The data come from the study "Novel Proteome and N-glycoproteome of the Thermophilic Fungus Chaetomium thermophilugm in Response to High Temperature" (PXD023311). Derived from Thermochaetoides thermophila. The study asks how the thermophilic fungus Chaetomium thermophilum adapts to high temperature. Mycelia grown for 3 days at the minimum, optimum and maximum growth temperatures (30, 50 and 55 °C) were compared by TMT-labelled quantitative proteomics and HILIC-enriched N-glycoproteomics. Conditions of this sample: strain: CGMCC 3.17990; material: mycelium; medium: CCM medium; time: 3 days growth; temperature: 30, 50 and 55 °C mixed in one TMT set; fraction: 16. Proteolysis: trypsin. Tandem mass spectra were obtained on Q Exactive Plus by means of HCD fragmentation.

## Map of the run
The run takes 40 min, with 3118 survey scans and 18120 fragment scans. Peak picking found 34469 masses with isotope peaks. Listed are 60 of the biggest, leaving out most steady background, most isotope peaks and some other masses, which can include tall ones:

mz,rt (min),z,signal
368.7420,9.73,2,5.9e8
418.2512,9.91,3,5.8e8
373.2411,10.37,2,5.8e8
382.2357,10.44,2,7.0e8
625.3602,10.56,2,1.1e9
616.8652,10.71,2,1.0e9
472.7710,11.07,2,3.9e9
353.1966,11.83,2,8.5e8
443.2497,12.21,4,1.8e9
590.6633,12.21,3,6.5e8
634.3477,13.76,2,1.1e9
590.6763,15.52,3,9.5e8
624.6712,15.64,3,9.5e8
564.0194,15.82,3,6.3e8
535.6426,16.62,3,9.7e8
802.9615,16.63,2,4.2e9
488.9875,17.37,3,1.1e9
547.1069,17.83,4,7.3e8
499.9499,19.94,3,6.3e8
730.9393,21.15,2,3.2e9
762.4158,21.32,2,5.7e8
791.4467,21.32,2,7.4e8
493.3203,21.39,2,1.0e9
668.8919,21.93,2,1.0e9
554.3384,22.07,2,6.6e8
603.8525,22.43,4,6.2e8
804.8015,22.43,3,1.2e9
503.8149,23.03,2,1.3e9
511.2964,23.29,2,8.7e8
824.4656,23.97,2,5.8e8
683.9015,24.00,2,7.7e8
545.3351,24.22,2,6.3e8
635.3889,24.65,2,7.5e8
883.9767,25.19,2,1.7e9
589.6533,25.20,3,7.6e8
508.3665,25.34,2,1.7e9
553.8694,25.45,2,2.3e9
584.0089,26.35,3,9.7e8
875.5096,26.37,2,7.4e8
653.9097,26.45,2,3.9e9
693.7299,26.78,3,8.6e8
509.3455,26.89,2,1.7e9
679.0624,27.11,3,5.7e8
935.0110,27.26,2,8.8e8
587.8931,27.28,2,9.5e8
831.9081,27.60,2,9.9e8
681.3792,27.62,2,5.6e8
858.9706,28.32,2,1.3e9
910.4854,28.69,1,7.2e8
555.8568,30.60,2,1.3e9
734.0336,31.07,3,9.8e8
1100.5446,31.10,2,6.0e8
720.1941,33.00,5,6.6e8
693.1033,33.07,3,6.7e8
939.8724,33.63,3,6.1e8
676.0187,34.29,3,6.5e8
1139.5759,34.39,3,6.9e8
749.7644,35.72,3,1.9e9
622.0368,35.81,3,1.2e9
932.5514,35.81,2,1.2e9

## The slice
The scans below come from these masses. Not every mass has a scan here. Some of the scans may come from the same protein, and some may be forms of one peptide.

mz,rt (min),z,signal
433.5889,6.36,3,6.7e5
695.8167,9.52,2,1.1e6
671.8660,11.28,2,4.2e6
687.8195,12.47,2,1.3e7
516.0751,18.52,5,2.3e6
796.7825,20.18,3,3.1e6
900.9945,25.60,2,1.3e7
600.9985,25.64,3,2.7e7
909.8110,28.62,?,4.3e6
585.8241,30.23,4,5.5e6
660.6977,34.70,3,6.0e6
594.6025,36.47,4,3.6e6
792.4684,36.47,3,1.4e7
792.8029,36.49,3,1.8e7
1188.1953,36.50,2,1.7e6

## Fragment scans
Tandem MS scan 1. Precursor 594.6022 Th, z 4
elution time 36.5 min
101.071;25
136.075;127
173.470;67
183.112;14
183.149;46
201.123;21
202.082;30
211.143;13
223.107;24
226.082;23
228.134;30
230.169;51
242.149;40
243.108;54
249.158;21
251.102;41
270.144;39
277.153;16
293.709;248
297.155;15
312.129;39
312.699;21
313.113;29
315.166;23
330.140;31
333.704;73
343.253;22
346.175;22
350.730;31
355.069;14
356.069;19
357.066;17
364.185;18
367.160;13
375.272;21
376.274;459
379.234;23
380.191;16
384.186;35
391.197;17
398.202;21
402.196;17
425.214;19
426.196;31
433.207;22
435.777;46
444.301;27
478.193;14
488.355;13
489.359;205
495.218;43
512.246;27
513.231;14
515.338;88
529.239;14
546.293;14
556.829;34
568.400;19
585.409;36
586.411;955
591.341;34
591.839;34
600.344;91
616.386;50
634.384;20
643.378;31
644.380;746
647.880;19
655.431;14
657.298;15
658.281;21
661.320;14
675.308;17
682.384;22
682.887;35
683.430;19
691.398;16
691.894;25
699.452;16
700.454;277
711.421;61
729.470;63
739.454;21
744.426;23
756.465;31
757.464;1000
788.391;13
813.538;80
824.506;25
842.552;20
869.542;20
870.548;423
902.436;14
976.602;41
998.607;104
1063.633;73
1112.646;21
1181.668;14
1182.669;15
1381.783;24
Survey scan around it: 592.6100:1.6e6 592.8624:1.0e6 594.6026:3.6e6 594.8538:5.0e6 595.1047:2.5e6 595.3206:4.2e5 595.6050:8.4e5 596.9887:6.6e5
Assigned peaks: b5 at 757.464, y3 at 586.411, b4 at 644.380, y1 at 376.274, b6 at 870.548, y4 at 700.454, y3^2+ at 293.709, y2 at 489.359, Y immonium at 136.075, b7 at 998.607, b3 at 515.338, y5 at 813.538, y7 at 1063.633, a5 at 729.470, int(QN) at 243.108, cleaved tag at 230.169, a4 at 616.386, int(PL-28) at 183.149, int(SY) at 251.102, y6 at 976.602, int(IQ) at 242.149, int(QNS-18) at 312.129, int(QNS) at 330.140, y4^2+ at 350.730, int(LN) at 228.134, int(NS) at 202.082, b2 at 444.301, Q immonium at 101.071, int(SY-28) at 223.107, b11-18 at 1381.783, int(NSL) at 315.166, y11-18^2+ at 744.426, b1 at 343.253, int(LSY-18) at 346.175, int(SL) at 201.123, int(YL-28) at 249.158, b5-18 at 739.454, b8 at 1112.646, a6 at 842.552, y3-18 at 568.400, y4-17 at 683.430, int(LSY) at 364.185, int(NSLS) at 402.196, int(YLN) at 391.197, int(YL) at 277.153, int(NSL-18) at 297.155, b9-18 isotope at 1182.669, int(SL-18) at 183.112, b9-18 at 1181.668, int(PL) at 211.143
Matches:
1) (+229.16)-LTAELIQNSLSYLNPLK(+229.16) (0.99)

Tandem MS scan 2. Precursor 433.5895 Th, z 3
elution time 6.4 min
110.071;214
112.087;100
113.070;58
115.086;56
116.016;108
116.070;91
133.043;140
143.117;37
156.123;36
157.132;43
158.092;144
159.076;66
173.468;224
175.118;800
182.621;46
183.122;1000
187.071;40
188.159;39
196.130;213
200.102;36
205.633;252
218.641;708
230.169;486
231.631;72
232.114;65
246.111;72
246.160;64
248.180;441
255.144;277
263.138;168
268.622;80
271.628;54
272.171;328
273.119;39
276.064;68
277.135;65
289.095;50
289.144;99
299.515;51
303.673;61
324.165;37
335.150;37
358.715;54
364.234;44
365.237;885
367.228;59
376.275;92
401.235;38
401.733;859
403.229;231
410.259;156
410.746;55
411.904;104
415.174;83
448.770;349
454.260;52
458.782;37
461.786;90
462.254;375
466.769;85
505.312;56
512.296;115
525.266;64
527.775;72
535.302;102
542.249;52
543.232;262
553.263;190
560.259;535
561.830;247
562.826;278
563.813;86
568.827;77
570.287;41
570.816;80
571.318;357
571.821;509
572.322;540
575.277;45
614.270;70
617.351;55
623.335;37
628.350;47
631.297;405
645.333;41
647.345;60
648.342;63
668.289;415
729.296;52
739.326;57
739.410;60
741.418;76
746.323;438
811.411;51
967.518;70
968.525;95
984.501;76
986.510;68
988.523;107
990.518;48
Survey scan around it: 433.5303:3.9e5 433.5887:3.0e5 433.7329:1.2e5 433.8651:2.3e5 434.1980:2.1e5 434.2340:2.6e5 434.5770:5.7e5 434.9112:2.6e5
Assigned peaks: y1 at 175.118, cleaved tag at 230.169, b4^2+ at 448.770, b6^2+ at 562.826, y3 at 403.229, H immonium at 110.071, y1-17 at 158.092, R-17 immonium at 112.087, y6^2+ at 466.769, b1 at 367.228, b5^2+ at 505.312, y5 at 575.277, y2-17 at 273.119
Matches:
1) (+229.16)-HK(+229.16)GDLDR (0.80)
2) something else (0.20)

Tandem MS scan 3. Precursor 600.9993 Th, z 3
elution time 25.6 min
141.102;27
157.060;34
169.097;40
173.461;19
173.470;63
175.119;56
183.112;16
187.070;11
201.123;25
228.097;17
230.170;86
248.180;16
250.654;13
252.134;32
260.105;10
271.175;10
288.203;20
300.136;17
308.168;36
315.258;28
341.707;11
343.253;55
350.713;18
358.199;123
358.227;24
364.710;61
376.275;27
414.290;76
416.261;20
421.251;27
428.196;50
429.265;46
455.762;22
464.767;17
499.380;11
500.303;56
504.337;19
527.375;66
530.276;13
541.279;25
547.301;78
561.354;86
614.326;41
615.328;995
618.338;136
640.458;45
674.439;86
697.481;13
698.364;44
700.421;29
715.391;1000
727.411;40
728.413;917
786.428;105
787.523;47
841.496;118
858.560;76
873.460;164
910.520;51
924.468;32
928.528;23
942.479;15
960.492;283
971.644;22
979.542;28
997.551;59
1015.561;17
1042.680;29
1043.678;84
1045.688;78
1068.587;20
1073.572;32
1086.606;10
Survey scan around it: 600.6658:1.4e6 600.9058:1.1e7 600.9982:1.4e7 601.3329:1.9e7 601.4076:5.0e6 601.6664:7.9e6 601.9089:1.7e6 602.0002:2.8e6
Assigned peaks: y6 at 715.391, b4 at 615.328, b5 at 728.413, y9 at 960.492, y8 at 873.460, y5 at 618.338, y6^2+ at 358.199, b6 at 841.496, y7 at 786.428, cleaved tag at 230.170, y4 at 547.301, b8-18 at 997.551, y1 at 175.119, b3 at 500.303, b7-18 at 910.520, int(PAMQ) at 428.196, b2 at 429.265, y6-17 at 698.364, int(AP) at 169.097, y10 at 1073.572, a5 at 700.421, int(AP-28) at 141.102, int(PAMQI) at 541.279, int(LS) at 201.123, b1 at 358.227, b7 at 928.528, b9-18 at 1068.587, y2 at 288.203, y3 at 416.261, int(PAM) at 300.136, b8 at 1015.561, int(LS-18) at 183.112, y9-18 at 942.479, y4-17 at 530.276, int(AD) at 187.070, int(MQ) at 260.105, y2-17 at 271.175, b9 at 1086.606
Matches:
1) (+229.16)-QAADILSSAPAMQIR (0.99)

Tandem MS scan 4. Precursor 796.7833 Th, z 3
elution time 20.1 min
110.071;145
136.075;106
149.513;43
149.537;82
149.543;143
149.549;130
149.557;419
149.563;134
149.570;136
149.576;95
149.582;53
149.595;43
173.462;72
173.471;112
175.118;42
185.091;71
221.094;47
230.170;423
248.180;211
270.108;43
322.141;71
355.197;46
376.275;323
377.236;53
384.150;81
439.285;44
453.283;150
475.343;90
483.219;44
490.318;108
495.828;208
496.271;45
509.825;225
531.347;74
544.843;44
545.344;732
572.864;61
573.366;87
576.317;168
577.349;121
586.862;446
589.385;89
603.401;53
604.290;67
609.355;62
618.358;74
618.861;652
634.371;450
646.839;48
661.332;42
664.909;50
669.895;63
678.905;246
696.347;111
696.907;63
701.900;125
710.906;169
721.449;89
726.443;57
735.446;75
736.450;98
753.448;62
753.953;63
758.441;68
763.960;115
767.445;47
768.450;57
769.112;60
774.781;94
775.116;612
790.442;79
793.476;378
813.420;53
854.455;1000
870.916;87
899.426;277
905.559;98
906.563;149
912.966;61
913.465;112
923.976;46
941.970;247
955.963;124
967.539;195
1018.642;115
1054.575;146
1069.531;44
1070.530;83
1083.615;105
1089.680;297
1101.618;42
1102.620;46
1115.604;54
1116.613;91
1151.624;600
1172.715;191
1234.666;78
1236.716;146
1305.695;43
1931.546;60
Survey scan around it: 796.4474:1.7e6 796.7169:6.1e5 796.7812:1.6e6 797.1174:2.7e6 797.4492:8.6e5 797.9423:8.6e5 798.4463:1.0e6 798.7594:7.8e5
Assigned peaks: y6 at 854.455, b6^2+ at 545.344, b7^2+ at 618.861, precursor-64^3+ at 775.116, y9 at 1151.624, y4 at 634.371, cleaved tag at 230.170, y1 at 376.275, b6 at 1089.680, b5^2+ at 509.825, y7 at 967.539, b7-64 at 1172.715, b9^2+ at 710.906, y9^2+ at 576.317, b4^2+ at 453.283, b4 isotope at 906.563, b7 at 1236.716, y8 at 1054.575, b9-18^2+ at 701.900, y3 at 577.349, b5 at 1018.642, y2 at 490.318, Y immonium at 136.075, b4 at 905.559, precursor-18^3+ at 790.442, y10-64 at 1234.666, int(PS) at 185.091, b10-18^2+ at 758.441, b1 at 377.236, b10^2+ at 767.445, int(GY) at 221.094, int(PSIG) at 355.197, y11-64 at 1305.695
Matches:
1) (+229.16)-FK(+229.16)GNLAM(+15.99)PSIGYGSNK(+229.16) picked at isotope +1 (0.99)

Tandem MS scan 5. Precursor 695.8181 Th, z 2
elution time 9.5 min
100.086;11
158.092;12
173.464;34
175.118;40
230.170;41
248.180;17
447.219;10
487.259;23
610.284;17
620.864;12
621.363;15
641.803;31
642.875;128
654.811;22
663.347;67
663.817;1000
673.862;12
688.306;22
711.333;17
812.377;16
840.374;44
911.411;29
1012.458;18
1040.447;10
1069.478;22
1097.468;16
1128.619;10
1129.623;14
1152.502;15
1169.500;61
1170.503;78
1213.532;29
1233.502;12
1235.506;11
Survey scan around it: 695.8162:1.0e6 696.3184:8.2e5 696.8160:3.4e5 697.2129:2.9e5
Assigned peaks: precursor-64^2+ at 663.817, b5 at 840.374, cleaved tag at 230.170, y1 at 175.118, b6 at 911.411, y5-64 at 487.259, b8 at 1069.478, b7 at 1012.458, b4 at 711.333, b3 at 610.284, a5 at 812.377, y1-17 at 158.092, y9-64 at 1040.447, b2 at 447.219
Matches:
1) (+229.16)-GC(+57.02)YTEATGM(+15.99)R (0.90)

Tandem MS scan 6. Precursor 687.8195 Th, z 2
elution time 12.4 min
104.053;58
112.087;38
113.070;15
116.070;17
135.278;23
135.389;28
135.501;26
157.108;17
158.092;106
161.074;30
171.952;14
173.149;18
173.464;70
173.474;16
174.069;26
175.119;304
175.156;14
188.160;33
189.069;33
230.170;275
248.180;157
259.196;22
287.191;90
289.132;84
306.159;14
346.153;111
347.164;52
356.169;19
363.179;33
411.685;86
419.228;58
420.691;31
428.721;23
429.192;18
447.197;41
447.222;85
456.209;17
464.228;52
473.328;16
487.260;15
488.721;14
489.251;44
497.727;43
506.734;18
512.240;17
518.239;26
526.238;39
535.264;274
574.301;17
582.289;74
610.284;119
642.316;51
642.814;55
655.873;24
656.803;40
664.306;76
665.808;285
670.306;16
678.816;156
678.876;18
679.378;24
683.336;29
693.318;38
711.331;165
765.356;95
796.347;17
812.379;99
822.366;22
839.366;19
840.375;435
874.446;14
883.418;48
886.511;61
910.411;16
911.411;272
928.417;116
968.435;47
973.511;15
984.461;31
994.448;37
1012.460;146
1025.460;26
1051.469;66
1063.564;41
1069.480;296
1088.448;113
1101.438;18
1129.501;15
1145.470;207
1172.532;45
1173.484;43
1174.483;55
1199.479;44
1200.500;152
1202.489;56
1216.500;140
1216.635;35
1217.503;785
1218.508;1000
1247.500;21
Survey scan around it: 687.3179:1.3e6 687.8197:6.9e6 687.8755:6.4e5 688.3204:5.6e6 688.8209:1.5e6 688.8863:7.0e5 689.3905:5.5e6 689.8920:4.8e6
Relative to scan 5, the neutral mass is about 16.00 Da lighter. The peaks in common include that scan's b2, b3, b4, b5, b6, b7, b8 and y1.
Assigned peaks: b5 at 840.375, y1 at 175.119, b8 at 1069.480, cleaved tag at 230.170, y5 at 535.264, b6 at 911.411, b4 at 711.331, precursor-18^2+ at 678.816, b7 at 1012.460, b3 at 610.284, y8 at 928.417, y9 at 1088.448, y3-17 at 346.153, y1-17 at 158.092, a5 at 812.379, y7 at 765.356, b1 at 287.191, b2 at 447.222, y2-17 at 289.132, y6 at 664.306, a3 at 582.289, b8-18 at 1051.469, M immonium at 104.053, a2 at 419.228, y4 at 464.228, a6 at 883.418, y4-17 at 447.197, b4-18 at 693.318, R-17 immonium at 112.087, b7-18 at 994.448, int(GM) at 189.069, y3 at 363.179, a7 at 984.461, int(GM-28) at 161.074, a4 at 683.336, y5-17 at 518.239, b5-18 at 822.366, a1 at 259.196, y1-18 at 157.108, y8-18 at 910.411, y2 at 306.159
Matches:
1) (+229.16)-GC(+57.02)YTEATGMR (0.99)

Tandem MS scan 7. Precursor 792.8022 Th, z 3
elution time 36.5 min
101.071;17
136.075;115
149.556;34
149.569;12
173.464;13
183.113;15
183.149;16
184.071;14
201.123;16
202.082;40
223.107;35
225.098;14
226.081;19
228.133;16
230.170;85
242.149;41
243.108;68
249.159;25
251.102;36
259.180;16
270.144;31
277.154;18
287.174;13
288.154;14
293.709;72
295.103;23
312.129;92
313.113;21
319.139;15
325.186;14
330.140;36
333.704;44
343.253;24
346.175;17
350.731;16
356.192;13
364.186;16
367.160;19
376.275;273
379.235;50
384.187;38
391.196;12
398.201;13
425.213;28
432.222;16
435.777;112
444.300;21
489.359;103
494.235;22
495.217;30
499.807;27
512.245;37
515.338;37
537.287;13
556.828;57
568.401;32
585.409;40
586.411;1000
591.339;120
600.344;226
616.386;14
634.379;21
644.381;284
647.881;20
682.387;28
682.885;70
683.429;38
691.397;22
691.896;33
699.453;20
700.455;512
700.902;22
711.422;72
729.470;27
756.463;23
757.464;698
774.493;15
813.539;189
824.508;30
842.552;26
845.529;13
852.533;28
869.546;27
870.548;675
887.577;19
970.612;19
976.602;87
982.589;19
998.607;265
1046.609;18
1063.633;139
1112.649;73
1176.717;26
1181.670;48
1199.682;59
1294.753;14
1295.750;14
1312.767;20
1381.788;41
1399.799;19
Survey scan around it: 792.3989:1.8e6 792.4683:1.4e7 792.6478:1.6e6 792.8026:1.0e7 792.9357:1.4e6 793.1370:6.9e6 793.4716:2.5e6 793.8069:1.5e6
Assigned peaks: y3 at 586.411, b5 at 757.464, b6 at 870.548, y4 at 700.455, b4 at 644.381, y1 at 376.275, b7 at 998.607, y5 at 813.539, y7 at 1063.633, Y immonium at 136.075, y2 at 489.359, int(QNS-18) at 312.129, y6 at 976.602, cleaved tag at 230.170, b8 at 1112.649, y3^2+ at 293.709, int(QN) at 243.108, b9 at 1199.682, b9-18 at 1181.670, b11-18 at 1381.788, int(IQ) at 242.149, int(NS) at 202.082, y4-17 at 683.429, b3 at 515.338, int(QNS) at 330.140, int(SY) at 251.102, int(SY-28) at 223.107, y3-18 at 568.401, int(SLS-18) at 270.144, b6-18 at 852.533, a5 at 729.470, y8 at 1176.717, a6 at 842.552, int(YL-28) at 249.159, b1 at 343.253, b2 at 444.300, b10 at 1312.767, a7 at 970.612, b11 at 1399.799, int(YL) at 277.154, y7-17 at 1046.609, int(LSY-18) at 346.175, Q immonium at 101.071, int(LN) at 228.133, int(SL) at 201.123, y4^2+ at 350.731, int(LSY) at 364.186, int(SL-18) at 183.113, b10-18 isotope at 1295.750, int(NS-18) at 184.071, a4 at 616.386, b10-18 at 1294.753, int(LNP) at 325.186, int(SLS) at 288.154, int(IQN) at 356.192, int(YLN) at 391.196
Matches:
1) (+229.16)-LTAELIQNSLSYLNPLK(+229.16) picked at isotope +1 (0.99)

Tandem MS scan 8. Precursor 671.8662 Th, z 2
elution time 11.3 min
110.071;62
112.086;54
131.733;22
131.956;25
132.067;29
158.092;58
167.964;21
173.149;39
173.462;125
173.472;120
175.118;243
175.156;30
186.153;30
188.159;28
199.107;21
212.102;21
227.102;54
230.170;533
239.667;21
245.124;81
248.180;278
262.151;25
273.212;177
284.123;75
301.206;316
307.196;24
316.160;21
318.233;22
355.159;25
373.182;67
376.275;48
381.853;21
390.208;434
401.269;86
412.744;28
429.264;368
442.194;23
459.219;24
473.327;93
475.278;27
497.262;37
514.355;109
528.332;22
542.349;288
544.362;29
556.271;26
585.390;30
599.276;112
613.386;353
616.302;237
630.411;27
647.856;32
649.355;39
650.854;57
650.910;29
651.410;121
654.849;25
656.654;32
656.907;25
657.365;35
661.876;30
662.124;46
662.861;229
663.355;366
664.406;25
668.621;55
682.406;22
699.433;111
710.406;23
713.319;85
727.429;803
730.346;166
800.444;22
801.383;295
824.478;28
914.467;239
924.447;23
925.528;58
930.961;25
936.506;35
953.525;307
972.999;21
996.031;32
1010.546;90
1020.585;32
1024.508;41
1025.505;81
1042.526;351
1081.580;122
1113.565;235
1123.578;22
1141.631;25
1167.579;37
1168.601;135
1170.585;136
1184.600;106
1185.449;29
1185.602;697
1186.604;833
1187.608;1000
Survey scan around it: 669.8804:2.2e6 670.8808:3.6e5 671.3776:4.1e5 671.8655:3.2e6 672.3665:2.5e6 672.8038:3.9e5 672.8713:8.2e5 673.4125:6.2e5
Assigned peaks: b5 at 727.429, cleaved tag at 230.170, y4 at 390.208, b2 at 429.264, precursor-17^2+ at 663.355, b4 at 613.386, y10 at 1042.526, b1 at 301.206, b7 at 953.525, y8 at 801.383, b3 at 542.349, y1 at 175.118, y9 at 914.467, y6 at 616.302, precursor-18^2+ at 662.861, a1 at 273.212, y7 at 730.346, b9 at 1081.580, y6-17 at 599.276, a5 at 699.433, a3 at 514.355, b8 at 1010.546, a2 at 401.269, y7-17 at 713.319, y2-17 at 245.124, y10-17 at 1025.505, int(PEG) at 284.123, y4-17 at 373.182, y1-17 at 158.092, a7 at 925.528, int(PE) at 227.102, R-17 immonium at 112.086, y10-18 at 1024.508, a4 at 585.390, b6 at 824.478, int(PEGA) at 355.159, y2 at 262.151, b5-17 at 710.406, int(PEGAS) at 442.194, int(PE-28) at 199.107, y3-17 at 316.160, int(NP) at 212.102
Matches:
1) (+229.16)-AQLANPEGASR (0.99)

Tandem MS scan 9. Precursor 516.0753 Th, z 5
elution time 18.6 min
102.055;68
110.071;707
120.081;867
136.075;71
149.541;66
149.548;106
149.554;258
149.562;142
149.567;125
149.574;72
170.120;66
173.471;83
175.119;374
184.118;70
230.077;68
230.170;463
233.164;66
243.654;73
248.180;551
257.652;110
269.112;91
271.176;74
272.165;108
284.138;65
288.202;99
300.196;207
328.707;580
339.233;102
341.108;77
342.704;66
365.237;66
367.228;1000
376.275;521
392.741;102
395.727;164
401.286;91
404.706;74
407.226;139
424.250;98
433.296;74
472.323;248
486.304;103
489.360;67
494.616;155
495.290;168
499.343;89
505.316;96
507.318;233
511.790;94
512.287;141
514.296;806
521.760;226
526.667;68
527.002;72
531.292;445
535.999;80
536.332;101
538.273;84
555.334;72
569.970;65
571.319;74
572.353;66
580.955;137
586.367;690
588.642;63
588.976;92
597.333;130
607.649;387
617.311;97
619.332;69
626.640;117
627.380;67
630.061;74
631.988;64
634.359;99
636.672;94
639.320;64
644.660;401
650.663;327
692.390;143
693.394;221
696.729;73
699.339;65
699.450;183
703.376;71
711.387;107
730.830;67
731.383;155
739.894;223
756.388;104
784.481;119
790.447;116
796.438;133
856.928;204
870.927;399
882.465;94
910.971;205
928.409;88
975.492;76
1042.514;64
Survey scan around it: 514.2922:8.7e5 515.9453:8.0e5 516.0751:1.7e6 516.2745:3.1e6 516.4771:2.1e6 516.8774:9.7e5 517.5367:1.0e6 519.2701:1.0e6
Assigned peaks: b1 at 367.228, F immonium at 120.081, b2 at 514.296, H immonium at 110.071, y5 at 586.367, cleaved tag at 230.170, y13^3+ at 531.292, b13^2+ at 870.927, y16^3+ at 607.649, y1 at 175.119, y17^3+ at 650.663, y4 at 472.323, y12^2+ at 739.894, y16^2+ at 910.971, y6 at 699.450, y12-17^2+ at 731.383, b5^2+ at 407.226, b13^3+ at 580.955, y13^2+ at 796.438, b14^3+ at 626.640, b2^2+ at 257.652, y11^2+ at 711.387, a2 at 486.304, a1 at 339.233, y2 at 288.202, y8^2+ at 511.790, y15^2+ at 882.465, y15^3+ isotope at 588.976, y3 at 401.286, y17^2+ at 975.492, y2-17 at 271.176, b1^2+ at 184.118, int(GGD) at 230.077, E immonium at 102.055, b3 at 627.380, y15^3+ at 588.642
Matches:
1) (+229.16)-HFIEGGDLGNREE(+57.02)HINALIR (0.35)
2) (+229.16)-HFIEGGD(+57.02)LGNREEHINALIR (0.15)
3) (+229.16)-HFIEGGDLGNRE(+57.02)EHINALIR (0.15)
4) something else (0.35)

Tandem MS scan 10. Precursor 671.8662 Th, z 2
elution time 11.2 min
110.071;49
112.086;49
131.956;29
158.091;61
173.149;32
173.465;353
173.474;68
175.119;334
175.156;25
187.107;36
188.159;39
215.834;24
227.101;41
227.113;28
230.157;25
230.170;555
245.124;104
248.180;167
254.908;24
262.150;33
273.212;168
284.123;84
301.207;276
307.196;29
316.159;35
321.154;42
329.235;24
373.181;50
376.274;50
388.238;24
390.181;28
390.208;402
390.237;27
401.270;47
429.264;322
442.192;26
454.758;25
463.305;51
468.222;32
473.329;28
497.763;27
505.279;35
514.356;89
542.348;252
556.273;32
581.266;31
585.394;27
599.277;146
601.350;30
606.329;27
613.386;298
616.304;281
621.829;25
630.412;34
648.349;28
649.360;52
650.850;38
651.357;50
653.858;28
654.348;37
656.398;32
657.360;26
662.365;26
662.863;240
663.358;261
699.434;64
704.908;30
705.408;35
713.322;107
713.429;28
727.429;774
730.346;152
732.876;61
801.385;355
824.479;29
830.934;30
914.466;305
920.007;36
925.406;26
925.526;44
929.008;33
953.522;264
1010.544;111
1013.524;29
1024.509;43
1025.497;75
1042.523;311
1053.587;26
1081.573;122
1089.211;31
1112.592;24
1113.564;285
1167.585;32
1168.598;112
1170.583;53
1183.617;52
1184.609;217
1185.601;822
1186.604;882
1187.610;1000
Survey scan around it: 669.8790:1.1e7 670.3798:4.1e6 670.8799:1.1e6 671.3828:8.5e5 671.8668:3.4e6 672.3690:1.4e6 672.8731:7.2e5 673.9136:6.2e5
Same precursor as scan 8 and at about the same time. Shared peaks include scan 8's y1, y2, y4, y6, y7, y8, y9 and y10.
Assigned peaks: b5 at 727.429, cleaved tag at 230.170, y4 at 390.208, y8 at 801.385, y1 at 175.119, b2 at 429.264, y10 at 1042.523, y9 at 914.466, b4 at 613.386, y6 at 616.304, b1 at 301.207, b7 at 953.522, precursor-17^2+ at 663.358, b3 at 542.348, precursor-18^2+ at 662.863, a1 at 273.212, y7 at 730.346, y6-17 at 599.277, b9 at 1081.573, b8 at 1010.544, y7-17 at 713.322, y2-17 at 245.124, a3 at 514.356, int(PEG) at 284.123, y10-17 at 1025.497, a5 at 699.434, y1-17 at 158.091, y4-17 at 373.181, R-17 immonium at 112.086, a2 at 401.270, a7 at 925.526, y10-18 at 1024.509, int(PE) at 227.101, y3-17 at 316.159, y2 at 262.150, b6 at 824.479, a4 at 585.394, int(PEGAS) at 442.192, a9 at 1053.587
Matches:
1) (+229.16)-AQLANPEGASR (0.99)

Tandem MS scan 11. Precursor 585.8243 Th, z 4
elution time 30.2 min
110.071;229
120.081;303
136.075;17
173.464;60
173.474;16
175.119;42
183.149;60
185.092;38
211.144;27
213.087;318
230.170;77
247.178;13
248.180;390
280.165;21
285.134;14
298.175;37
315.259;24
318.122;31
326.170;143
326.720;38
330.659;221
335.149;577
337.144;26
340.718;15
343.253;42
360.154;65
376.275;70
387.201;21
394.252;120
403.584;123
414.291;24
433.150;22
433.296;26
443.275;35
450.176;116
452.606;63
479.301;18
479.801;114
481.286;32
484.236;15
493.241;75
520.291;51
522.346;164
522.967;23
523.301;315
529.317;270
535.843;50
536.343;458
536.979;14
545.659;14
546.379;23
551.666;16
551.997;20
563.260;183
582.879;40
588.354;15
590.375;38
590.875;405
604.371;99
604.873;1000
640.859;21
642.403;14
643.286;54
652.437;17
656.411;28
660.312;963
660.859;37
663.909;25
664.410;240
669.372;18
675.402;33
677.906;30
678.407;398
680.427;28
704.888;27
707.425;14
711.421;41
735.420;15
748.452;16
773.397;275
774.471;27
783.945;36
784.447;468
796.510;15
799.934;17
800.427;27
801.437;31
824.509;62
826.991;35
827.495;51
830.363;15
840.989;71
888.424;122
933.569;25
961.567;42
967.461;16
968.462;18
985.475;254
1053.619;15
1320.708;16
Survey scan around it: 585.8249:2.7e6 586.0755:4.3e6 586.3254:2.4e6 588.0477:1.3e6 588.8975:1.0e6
Assigned peaks: y5 at 660.312, y2 at 335.149, F immonium at 120.081, y6 at 773.397, y8 at 985.475, H immonium at 110.071, y5^2+ at 330.659, y4 at 563.260, int(PDL) at 326.170, y7 at 888.424, y3 at 450.176, cleaved tag at 230.170, y8^2+ at 493.241, int(FPD) at 360.154, y5-17 at 643.286, y1 at 175.119, y2-17 at 318.122, y3-17 at 433.150, y6^2+ at 387.201, y8-18 isotope at 968.462, y8-18 at 967.461, y8-18^2+ at 484.236
Matches:
1) (+229.16)-ARIADISLHFPDLPLDC(+57.02)R picked at isotope +2 (0.90)

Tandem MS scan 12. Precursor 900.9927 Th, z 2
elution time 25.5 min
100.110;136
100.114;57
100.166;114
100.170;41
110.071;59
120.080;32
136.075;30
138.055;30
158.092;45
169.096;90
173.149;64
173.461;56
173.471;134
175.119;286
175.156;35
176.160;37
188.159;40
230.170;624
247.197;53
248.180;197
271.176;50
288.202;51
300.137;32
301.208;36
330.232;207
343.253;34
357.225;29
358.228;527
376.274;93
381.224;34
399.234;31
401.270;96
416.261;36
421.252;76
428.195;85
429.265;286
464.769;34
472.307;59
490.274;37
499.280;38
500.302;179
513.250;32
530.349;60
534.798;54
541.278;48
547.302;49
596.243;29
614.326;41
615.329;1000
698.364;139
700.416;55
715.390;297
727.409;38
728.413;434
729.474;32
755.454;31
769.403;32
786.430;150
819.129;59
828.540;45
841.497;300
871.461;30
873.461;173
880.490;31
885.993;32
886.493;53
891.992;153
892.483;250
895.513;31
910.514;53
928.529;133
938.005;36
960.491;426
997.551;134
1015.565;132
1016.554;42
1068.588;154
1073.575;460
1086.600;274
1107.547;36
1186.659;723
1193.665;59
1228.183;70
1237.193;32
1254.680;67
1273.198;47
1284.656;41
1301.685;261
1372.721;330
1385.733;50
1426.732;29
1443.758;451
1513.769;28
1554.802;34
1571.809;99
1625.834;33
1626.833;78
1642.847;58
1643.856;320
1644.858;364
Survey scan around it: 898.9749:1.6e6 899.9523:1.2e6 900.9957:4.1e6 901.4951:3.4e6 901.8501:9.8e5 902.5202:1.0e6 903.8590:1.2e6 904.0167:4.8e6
The same neutral mass as scan 3, at another charge and at about the same time. Recurring here: scan 3's y2, y3, y4, y6, y7, y8, y9 and y10.
Assigned peaks: b4 at 615.329, y11 at 1186.659, cleaved tag at 230.170, b1 at 358.228, y10 at 1073.575, y14 at 1443.758, b5 at 728.413, y9 at 960.491, y13 at 1372.721, b6 at 841.497, y6 at 715.390, b2 at 429.265, y1 at 175.119, b9 at 1086.600, y12 at 1301.685, precursor-17^2+ at 892.483, a1 at 330.232, b3 at 500.302, y8 at 873.461, b9-18 at 1068.588, precursor-18^2+ at 891.992, y7 at 786.430, y6-17 at 698.364, b8-18 at 997.551, b7 at 928.529, b8 at 1015.565, a2 at 401.270, int(AP) at 169.096, int(PAMQ) at 428.195, b11 at 1254.680, a3 at 472.307, a5 at 700.416, b7-18 at 910.514, y2 at 288.202, b12 at 1385.733, y2-17 at 271.176, y4 at 547.302, int(PAMQI) at 541.278, y1-17 at 158.092, y12-17 at 1284.656, y3 at 416.261, int(PAM) at 300.137, y7-17 at 769.403, y3-17 at 399.234, y14-17 at 1426.732
Matches:
1) (+229.16)-QAADILSSAPAMQIR (0.99)

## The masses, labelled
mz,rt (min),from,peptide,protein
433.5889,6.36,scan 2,(+229.16)-HK(+229.16)GDLDR (uncertain),"Putative vacuolar protein sorting-associated protein (G0S4R9), if the peptide is right"
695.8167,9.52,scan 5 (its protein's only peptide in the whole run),(+229.16)-GC(+57.02)YTEATGM(+15.99)R,Uncharacterized protein (G0SG85) (rests on one peptide)
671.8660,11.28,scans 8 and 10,(+229.16)-AQLANPEGASR,Putative vacuolar protein sorting-associated protein (G0S4R9)
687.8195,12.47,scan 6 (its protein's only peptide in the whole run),(+229.16)-GC(+57.02)YTEATGMR,Uncharacterized protein (G0SG85) (rests on one peptide)
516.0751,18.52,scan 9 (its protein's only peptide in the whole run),(+229.16)-HFIEGGDLGNREE(+57.02)HINALIR (only a guess),"60S ribosomal protein l7-like protein (G0SFL0), if the peptide is right (rests on one peptide)"
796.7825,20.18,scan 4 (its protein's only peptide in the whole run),(+229.16)-FK(+229.16)GNLAM(+15.99)PSIGYGSNK(+229.16) picked at isotope +1,60S ribosomal protein L32-like protein (G0S6V4) (rests on one peptide)
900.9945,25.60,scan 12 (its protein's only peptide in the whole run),(+229.16)-QAADILSSAPAMQIR,Prohibitin-like protein (G0RYG3) (rests on one peptide)
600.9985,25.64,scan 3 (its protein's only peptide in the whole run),(+229.16)-QAADILSSAPAMQIR,Prohibitin-like protein (G0RYG3) (rests on one peptide)
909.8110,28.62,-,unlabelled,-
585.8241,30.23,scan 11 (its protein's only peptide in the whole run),(+229.16)-ARIADISLHFPDLPLDC(+57.02)R picked at isotope +2,mRNA-capping enzyme subunit beta (G0S2R4) (rests on one peptide)
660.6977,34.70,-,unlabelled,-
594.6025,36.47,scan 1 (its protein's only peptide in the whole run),(+229.16)-LTAELIQNSLSYLNPLK(+229.16),U2 small nuclear ribonucleoprotein A' (G0S6F0) (rests on one peptide)
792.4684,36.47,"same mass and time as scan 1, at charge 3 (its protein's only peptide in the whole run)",(+229.16)-LTAELIQNSLSYLNPLK(+229.16),U2 small nuclear ribonucleoprotein A' (G0S6F0) (rests on one peptide)
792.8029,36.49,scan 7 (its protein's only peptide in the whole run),(+229.16)-LTAELIQNSLSYLNPLK(+229.16) picked at isotope +1,U2 small nuclear ribonucleoprotein A' (G0S6F0) (rests on one peptide)
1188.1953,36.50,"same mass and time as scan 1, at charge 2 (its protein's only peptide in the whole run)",(+229.16)-LTAELIQNSLSYLNPLK(+229.16),U2 small nuclear ribonucleoprotein A' (G0S6F0) (rests on one peptide)